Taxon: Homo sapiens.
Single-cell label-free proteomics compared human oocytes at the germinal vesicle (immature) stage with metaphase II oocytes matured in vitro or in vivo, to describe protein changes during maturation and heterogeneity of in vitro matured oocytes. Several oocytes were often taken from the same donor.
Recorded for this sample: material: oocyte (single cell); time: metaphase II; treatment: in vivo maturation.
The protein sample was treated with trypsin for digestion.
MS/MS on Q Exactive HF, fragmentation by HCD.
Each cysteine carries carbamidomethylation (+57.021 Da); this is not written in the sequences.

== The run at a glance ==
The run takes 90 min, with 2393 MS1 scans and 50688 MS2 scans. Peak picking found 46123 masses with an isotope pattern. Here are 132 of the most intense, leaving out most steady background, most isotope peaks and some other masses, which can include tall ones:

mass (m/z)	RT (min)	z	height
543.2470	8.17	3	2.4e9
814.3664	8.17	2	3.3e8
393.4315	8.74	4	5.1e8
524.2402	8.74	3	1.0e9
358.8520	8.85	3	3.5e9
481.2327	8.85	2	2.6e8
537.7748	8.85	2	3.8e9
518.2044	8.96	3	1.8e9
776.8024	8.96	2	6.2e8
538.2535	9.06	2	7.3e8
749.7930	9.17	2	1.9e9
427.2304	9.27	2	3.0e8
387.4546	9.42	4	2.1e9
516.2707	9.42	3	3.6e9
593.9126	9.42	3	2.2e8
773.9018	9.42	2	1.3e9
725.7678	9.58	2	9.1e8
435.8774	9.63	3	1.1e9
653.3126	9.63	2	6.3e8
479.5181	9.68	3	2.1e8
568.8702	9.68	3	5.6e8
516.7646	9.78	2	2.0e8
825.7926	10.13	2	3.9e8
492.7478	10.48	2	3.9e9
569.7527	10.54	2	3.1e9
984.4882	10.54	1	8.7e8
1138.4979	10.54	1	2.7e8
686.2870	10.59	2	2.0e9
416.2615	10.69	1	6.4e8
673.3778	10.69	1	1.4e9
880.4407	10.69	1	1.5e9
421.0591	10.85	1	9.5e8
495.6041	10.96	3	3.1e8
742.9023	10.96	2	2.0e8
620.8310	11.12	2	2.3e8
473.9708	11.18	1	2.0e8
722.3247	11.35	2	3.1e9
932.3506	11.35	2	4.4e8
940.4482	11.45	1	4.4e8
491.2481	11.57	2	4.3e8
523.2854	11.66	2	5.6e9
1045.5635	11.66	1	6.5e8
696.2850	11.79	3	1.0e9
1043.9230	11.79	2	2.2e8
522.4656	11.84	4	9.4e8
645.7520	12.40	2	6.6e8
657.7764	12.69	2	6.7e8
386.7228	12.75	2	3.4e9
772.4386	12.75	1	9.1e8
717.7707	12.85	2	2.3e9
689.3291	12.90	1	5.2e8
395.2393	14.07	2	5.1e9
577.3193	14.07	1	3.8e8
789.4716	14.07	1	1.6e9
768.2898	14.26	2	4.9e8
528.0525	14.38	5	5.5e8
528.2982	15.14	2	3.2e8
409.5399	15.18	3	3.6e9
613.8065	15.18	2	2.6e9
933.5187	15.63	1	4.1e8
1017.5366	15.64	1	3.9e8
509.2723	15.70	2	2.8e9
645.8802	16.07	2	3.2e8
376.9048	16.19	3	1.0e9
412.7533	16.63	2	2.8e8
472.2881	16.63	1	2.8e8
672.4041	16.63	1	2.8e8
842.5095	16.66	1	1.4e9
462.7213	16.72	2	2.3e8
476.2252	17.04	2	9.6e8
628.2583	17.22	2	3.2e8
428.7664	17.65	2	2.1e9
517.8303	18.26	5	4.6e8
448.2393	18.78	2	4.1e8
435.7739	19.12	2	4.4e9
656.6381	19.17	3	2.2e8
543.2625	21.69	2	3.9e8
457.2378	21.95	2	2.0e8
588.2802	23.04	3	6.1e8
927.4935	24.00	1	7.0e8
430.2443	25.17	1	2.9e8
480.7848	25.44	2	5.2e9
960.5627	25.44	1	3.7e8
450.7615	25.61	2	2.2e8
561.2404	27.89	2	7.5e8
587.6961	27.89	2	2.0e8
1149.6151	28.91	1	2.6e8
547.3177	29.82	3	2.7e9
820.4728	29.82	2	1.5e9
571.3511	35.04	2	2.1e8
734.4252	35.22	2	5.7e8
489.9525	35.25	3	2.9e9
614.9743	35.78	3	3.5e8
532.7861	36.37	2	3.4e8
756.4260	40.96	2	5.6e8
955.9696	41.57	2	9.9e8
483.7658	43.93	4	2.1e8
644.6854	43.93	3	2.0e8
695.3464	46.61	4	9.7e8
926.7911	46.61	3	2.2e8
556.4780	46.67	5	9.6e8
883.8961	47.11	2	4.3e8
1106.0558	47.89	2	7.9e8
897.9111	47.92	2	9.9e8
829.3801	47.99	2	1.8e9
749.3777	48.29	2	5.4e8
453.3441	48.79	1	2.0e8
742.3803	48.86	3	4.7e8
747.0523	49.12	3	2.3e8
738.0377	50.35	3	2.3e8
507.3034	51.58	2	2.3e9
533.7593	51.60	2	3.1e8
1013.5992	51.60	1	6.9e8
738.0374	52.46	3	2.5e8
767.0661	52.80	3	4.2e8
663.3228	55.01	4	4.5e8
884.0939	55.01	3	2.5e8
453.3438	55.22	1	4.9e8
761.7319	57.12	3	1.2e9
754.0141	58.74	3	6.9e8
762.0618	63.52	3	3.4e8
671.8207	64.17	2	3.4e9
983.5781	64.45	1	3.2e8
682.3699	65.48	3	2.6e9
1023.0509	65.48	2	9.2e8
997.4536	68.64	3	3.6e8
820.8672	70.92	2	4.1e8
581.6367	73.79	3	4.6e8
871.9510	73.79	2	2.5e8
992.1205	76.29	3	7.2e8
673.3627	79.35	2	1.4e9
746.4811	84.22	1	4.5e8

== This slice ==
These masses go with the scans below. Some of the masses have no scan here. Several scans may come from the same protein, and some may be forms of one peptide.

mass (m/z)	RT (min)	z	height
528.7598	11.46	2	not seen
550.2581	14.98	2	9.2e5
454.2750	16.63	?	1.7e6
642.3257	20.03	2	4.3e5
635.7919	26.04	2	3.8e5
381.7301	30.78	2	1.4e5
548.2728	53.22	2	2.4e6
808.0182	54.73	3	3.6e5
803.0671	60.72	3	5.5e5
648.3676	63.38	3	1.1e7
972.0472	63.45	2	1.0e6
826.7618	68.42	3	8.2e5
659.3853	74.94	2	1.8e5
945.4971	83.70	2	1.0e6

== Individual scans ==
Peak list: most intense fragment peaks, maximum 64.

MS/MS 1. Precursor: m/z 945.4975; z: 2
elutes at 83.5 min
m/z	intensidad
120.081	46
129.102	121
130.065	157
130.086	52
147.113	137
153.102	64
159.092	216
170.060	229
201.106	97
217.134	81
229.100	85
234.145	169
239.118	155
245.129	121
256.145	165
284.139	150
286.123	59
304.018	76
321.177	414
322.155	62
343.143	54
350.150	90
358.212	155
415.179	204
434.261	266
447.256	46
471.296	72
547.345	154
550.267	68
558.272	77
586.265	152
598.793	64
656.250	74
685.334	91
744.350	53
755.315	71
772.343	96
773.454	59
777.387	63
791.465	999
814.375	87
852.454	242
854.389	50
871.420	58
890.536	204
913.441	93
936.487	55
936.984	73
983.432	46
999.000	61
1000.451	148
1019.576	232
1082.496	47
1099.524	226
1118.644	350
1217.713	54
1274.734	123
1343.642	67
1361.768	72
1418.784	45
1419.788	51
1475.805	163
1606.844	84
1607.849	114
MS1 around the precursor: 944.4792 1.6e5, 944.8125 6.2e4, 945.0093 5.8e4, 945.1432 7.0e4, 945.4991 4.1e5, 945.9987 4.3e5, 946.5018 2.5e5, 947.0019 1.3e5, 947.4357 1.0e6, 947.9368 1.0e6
Annotated peaks:
ion	m/z
y1	147.11
y2	234.15
y3	321.18
y4	434.26
y5	547.35
y7	791.47
y8	890.54
y9	1019.58
y10	1118.64
y11	1217.71
y12	1274.73
y13	1361.77
y14	1418.78
y15	1475.81
y16	1606.84
y17^2+	852.45
b2	284.14
b3	415.18
b8	772.34
b9	871.42
b10	1000.45
b11	1099.52
b13	1343.64
y1-H2O	129.10
y1-NH3	130.09
y7-H2O	773.45
a2	256.15
a8	744.35
prec-H2O^2+	936.49
prec-NH3^2+	936.98
int. PM-CO	201.11
int. PF-CO	217.13
int. PM	229.10
int. PF	245.13
int. PMG	286.12
int. PMGG	343.14
int. PFL	358.21
int. PFLL	471.30
imm. F	120.08
imm. W	159.09
y14 13C	1419.79
y16 13C	1607.85
Peptide: WPMGGSGVVEVPFLLSSK [firm]

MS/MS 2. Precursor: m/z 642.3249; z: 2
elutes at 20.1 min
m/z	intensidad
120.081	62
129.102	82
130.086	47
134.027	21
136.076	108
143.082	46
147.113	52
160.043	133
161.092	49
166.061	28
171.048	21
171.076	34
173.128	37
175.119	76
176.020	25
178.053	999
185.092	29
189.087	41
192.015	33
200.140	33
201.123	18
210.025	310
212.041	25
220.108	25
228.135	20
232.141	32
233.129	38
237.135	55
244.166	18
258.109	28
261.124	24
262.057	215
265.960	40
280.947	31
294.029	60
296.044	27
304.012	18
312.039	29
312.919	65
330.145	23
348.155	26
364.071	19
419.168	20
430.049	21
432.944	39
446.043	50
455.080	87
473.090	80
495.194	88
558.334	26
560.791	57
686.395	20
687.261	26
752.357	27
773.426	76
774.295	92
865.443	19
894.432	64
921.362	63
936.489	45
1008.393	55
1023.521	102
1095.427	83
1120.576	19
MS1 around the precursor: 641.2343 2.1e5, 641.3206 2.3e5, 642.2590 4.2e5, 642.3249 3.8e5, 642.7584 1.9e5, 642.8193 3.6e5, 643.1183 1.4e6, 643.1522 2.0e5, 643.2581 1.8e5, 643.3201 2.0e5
Annotated peaks:
ion	m/z
y1	175.12
y5	558.33
y6	686.40
y7	773.43
y8	936.49
y9	1023.52
y10	1120.58
y10^2+	560.79
b2	261.12
b3	348.16
b3-H2O	330.15
a2	233.13
imm. Y	136.08
Peptide: YPSYSQAQALR [good]

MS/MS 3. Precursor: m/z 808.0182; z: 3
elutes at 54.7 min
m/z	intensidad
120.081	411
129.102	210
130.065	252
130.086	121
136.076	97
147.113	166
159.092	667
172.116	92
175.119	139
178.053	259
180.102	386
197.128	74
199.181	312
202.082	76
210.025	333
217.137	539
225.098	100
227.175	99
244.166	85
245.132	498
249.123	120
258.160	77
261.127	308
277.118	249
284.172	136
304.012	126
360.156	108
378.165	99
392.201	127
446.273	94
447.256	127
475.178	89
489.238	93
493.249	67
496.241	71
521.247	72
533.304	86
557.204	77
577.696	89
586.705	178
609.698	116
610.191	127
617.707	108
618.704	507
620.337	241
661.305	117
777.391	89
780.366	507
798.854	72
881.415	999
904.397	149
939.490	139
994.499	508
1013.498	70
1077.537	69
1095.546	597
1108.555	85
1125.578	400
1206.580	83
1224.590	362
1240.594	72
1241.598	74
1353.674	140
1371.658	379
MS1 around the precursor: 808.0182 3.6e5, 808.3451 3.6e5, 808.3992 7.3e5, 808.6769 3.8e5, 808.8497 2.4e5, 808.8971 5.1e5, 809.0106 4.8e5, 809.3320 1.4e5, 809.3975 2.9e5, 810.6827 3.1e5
Annotated peaks: none made
Peptide: unknown
Several fragments fit a peptide of similar m/z: MLFETLTCSSGTLR (2+, m/z 808.40): y1 175.12, b2 245.13, b3 392.20, y4 446.27, b4 521.25, y5 533.30, y6 620.34, y7 780.37, y8 881.42, y9 994.50, y10 1095.55, y11 1224.59, y12 1371.66

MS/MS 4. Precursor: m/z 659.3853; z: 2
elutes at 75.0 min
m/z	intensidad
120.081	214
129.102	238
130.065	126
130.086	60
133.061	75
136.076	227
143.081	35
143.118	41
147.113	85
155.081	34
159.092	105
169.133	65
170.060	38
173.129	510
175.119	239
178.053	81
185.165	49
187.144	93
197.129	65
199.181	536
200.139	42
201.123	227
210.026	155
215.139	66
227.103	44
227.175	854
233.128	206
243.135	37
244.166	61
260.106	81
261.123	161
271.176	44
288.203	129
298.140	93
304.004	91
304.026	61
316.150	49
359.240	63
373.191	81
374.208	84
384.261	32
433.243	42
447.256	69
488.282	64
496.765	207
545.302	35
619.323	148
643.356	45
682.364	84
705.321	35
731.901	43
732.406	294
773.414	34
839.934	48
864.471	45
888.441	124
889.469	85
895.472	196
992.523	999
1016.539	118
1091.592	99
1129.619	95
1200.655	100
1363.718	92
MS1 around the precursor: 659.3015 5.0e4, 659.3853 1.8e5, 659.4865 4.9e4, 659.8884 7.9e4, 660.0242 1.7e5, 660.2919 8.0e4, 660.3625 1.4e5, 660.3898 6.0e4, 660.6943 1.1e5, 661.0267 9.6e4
Annotated peaks:
ion	m/z
y1	175.12
y2	288.20
y3	359.24
y4	488.28
y5	619.32
y6	732.41
y7	895.47
y8	992.52
y8^2+	496.77
y9	1091.59
b2	227.18
y2-NH3	271.18
a2	199.18
int. VP-CO	169.13
int. VP	197.13
int. PY-CO	233.13
int. PY	261.12
int. PYL	374.21
imm. Y	136.08
Peptide: LLVPYLMEAIR [firm]

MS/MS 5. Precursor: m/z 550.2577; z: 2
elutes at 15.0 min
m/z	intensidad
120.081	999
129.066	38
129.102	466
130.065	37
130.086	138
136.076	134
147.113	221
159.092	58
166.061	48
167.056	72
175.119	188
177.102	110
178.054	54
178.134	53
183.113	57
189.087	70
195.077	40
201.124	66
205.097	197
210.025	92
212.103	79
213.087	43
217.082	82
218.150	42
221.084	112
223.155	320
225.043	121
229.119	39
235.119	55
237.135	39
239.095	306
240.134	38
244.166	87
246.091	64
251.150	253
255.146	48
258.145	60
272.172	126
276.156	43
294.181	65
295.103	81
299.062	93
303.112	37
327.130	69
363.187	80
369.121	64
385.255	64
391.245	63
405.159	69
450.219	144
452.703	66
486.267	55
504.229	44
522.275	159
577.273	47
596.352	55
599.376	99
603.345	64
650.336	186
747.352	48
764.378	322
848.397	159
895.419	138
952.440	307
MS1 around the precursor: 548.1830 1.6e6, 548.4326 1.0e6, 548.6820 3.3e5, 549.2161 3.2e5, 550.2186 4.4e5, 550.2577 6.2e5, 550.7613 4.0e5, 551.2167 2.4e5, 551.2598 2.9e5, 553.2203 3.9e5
Annotated peaks:
ion	m/z
y1	147.11
y2	276.16
y3	363.19
y4	450.22
y6	650.34
y7	764.38
y8	895.42
y9	952.44
b2	205.10
y1-H2O	129.10
y1-NH3	130.09
y2-H2O	258.15
y7-NH3	747.35
a2	177.10
int. GMN	303.11
int. TSSE	405.16
imm. F	120.08
Peptide: FGMNVTSSEK [firm]

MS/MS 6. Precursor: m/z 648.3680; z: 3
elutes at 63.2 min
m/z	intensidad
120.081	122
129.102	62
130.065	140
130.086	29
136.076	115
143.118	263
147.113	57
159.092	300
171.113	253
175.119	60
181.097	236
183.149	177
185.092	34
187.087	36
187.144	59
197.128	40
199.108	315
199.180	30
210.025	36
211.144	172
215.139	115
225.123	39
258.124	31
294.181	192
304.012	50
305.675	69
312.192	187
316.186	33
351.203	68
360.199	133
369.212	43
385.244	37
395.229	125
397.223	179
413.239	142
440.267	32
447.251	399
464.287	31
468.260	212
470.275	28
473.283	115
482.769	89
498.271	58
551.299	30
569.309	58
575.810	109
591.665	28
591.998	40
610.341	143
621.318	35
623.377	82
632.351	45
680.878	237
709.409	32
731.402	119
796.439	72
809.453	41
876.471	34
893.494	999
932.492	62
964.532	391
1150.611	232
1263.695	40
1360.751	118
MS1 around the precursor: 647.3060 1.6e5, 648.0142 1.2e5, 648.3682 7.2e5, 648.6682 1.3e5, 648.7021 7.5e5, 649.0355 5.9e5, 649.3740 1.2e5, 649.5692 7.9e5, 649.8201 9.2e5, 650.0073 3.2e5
Annotated peaks:
ion	m/z
y1	175.12
y3	360.20
y4	473.28
y5	610.34
y5^2+	305.68
y6	709.41
y7	796.44
y8	893.49
y8^2+	447.25
y9	964.53
y9^2+	482.77
y10	1150.61
y10^2+	575.81
y11	1263.70
y11^2+	632.35
y12	1360.75
y12^2+	680.88
y13^2+	731.40
y16^3+	591.67
b2	171.11
b4	369.21
y8-NH3	876.47
b4-H2O	351.20
b5-H2O	464.29
a2	143.12
int. PT-H2O	181.10
int. LP-CO	183.15
int. PS	185.09
int. TI-CO	187.14
int. TI-H2O	197.13
int. PT	199.11
int. LP	211.14
int. TI	215.14
int. WA	258.12
int. LPT-H2O	294.18
int. LPT	312.19
int. TIT	316.19
int. PLW	397.22
int. PTIT	413.24
int. PLWA	468.26
int. TPLW	498.27
int. PTITPL	623.38
imm. W	159.09
y16^3+ 13C	592.00
Peptide: GLPTITPLWAPSVHIGQR [firm]

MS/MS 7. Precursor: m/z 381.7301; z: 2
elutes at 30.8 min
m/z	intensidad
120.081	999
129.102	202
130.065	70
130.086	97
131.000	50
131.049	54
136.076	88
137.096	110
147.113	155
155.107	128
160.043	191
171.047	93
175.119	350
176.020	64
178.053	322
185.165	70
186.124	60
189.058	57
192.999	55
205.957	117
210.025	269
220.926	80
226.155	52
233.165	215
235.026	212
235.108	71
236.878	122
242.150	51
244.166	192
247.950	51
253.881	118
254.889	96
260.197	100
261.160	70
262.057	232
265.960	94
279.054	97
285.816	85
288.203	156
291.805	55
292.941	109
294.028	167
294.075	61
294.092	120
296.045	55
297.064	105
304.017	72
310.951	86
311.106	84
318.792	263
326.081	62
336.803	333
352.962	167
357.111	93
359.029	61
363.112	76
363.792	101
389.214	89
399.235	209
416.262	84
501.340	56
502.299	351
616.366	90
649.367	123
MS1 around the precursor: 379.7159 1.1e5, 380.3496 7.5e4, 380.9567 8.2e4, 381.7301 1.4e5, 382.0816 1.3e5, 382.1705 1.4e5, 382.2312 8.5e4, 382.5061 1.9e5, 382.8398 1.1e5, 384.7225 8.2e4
Annotated peaks:
ion	m/z
y1	147.11
y4	389.21
y6	649.37
b2	261.16
b4	502.30
y1-H2O	129.10
y1-NH3	130.09
y2-H2O	186.12
a2	233.17
imm. F	120.08
Peptide: LFLQGGK [fair] or LFQGLGK [speculative]
The fragments do not clearly separate these candidates.

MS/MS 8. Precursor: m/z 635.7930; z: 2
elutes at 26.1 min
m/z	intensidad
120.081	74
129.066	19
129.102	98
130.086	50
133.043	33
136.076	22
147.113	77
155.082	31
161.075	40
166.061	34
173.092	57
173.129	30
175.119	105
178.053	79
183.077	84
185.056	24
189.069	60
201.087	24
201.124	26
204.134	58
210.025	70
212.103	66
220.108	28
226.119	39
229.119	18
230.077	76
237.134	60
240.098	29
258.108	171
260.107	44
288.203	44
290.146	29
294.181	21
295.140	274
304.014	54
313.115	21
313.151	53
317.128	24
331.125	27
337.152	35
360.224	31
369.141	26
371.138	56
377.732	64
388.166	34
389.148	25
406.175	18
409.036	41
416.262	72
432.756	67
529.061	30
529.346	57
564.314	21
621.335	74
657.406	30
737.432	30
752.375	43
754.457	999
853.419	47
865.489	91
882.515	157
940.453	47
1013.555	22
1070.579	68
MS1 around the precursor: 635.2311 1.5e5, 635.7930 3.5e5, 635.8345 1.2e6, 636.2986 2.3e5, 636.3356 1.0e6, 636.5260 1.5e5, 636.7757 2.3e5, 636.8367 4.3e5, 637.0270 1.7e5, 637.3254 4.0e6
Annotated peaks:
ion	m/z
y1	147.11
y2	204.13
y4	360.22
y6	564.31
y7	621.34
y8	752.38
y9	853.42
y10	940.45
b2	230.08
b3	331.13
y1-H2O	129.10
y1-NH3	130.09
b3-H2O	313.12
imm. F	120.08
Peptide: DNTSTMGGFGVGK [good]
Likely interfering peptide: EAGMQPQLQIR (2+, m/z 635.83): y1 175.12, b2 201.09, b3 258.11, y2 288.20, b4 389.15, y3 416.26, y4 529.35, y5 657.41, y6 754.46, y7 882.52, y8 1013.56, y9 1070.58

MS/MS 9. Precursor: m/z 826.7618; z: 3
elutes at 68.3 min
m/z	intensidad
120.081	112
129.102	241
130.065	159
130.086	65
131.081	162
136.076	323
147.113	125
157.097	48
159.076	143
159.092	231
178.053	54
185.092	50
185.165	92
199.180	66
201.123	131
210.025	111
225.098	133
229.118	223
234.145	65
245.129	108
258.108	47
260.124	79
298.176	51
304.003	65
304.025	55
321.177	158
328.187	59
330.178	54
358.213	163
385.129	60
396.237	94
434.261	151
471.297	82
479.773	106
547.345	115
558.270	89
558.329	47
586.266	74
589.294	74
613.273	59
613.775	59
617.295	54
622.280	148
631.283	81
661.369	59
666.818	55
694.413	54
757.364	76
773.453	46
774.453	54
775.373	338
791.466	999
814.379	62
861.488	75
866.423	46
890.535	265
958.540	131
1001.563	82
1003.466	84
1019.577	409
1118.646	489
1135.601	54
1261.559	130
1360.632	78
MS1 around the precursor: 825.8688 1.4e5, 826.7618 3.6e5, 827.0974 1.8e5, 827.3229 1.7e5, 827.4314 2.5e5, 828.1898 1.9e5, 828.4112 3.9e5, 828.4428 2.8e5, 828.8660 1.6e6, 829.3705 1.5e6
Compared with scan 1, the neutral mass is about 588.28 Da heavier. Shared peaks include that scan's y2, y3, y4, y5, y7, y8, y9 and y10. Moved by the same mass: scan 1's b3 to 1003.47 (b9 here), b8 to 1360.63 (b14 here).
Annotated peaks:
ion	m/z
y1	147.11
y2	234.15
y3	321.18
y4	434.26
y5	547.35
y6	694.41
y7	791.47
y7^2+	396.24
y8	890.54
y9	1019.58
y10	1118.65
b2	159.08
b3	260.12
b6	589.29
b7	775.37
b9	1003.47
b13	1261.56
b13^2+	631.28
b14	1360.63
y1-H2O	129.10
y1-NH3	130.09
y7-H2O	773.45
y9-H2O	1001.56
b7-H2O	757.36
b13-H2O^2+	622.28
a2	131.08
int. GV	157.10
int. LS	201.12
int. VE	229.12
int. PF	245.13
int. VVE	328.19
int. SNK	330.18
int. PFL	358.21
int. PFLL	471.30
int. PFLLS	558.33
imm. F	120.08
imm. W	159.09
Peptide: SATSNKWPMGGSGVVEVPFLLSSK [firm]

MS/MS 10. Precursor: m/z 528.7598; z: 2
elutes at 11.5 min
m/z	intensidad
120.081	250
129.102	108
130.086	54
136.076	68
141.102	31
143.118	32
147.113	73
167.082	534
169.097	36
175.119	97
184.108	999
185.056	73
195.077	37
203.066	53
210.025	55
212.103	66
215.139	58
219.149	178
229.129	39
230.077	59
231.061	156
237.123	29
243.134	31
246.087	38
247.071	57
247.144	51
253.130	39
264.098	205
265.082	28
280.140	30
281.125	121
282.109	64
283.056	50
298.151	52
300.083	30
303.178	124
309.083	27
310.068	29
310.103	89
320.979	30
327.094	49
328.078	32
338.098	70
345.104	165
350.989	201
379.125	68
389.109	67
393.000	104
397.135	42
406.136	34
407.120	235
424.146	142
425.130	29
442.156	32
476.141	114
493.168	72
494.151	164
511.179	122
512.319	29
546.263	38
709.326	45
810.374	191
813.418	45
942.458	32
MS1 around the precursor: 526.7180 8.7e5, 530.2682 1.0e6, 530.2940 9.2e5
Annotated peaks:
ion	m/z
y1	175.12
y2	303.18
y4	546.26
y5	709.33
y6	810.37
b2	247.14
a2	219.15
imm. F	120.08
imm. Y	136.08
Peptide: FVTYQDQR [firm]

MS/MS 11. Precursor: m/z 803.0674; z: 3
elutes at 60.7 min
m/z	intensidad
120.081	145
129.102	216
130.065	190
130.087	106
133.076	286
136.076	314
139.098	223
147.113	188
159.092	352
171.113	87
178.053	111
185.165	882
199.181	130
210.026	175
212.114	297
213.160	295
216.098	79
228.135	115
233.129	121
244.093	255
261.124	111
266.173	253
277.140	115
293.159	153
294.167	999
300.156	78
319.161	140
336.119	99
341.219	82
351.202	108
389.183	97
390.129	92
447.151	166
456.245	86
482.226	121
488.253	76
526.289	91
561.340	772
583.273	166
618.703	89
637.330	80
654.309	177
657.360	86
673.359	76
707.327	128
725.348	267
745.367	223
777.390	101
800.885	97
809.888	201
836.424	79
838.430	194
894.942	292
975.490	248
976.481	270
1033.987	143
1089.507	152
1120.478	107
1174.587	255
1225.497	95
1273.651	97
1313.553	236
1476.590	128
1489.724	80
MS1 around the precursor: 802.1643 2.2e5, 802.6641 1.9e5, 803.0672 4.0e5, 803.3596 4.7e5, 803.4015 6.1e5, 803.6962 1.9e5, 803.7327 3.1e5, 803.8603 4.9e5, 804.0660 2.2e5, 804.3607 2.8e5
Annotated peaks:
ion	m/z
y1	147.11
y3	319.16
y4	482.23
y5	583.27
y6	654.31
y7	725.35
y8	838.43
y9	975.49
y9^2+	488.25
y11	1174.59
y12	1273.65
y12^2+	637.33
y14	1489.72
y14^2+	745.37
y15^2+	809.89
y17^2+	894.94
y18^2+	976.48
y19^2+	1033.99
b2	213.16
b3	341.22
b4	456.25
y1-H2O	129.10
y1-NH3	130.09
y15-H2O^2+	800.89
y20-NH3^2+	1089.51
a2	185.17
int. GL	171.11
int. QD-CO	216.10
int. VQ	228.14
int. QD	244.09
int. GLE	300.16
int. DYG	336.12
imm. Y	136.08
Peptide: LVQDYGLESEVAQHLAATYGDK [firm]

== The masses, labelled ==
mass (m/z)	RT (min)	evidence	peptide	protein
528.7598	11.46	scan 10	FVTYQDQR	ASTL
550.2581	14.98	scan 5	FGMNVTSSEK	MTMR14
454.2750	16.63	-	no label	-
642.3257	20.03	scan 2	YPSYSQAQALR	JMJD7
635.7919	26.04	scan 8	DNTSTMGGFGVGK	DDX4
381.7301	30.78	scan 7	LFLQGGK (uncertain)	GPD2, if the peptide is right
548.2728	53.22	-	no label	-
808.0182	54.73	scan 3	no label	-
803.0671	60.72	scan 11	LVQDYGLESEVAQHLAATYGDK	GPD2
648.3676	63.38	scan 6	GLPTITPLWAPSVHIGQR	ASTL
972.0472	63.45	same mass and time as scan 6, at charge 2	GLPTITPLWAPSVHIGQR	ASTL
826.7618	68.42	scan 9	SATSNKWPMGGSGVVEVPFLLSSK	ASTL
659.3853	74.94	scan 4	LLVPYLMEAIR	HADH
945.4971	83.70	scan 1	WPMGGSGVVEVPFLLSSK	ASTL

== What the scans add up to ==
- Scans 1, 6, 9 and 10: 4 peptides of Astacin-like metalloendopeptidase (ASTL, Q6HA08). These scans cover residues 88-111, 135-142 and 247-264 of its 431 residues.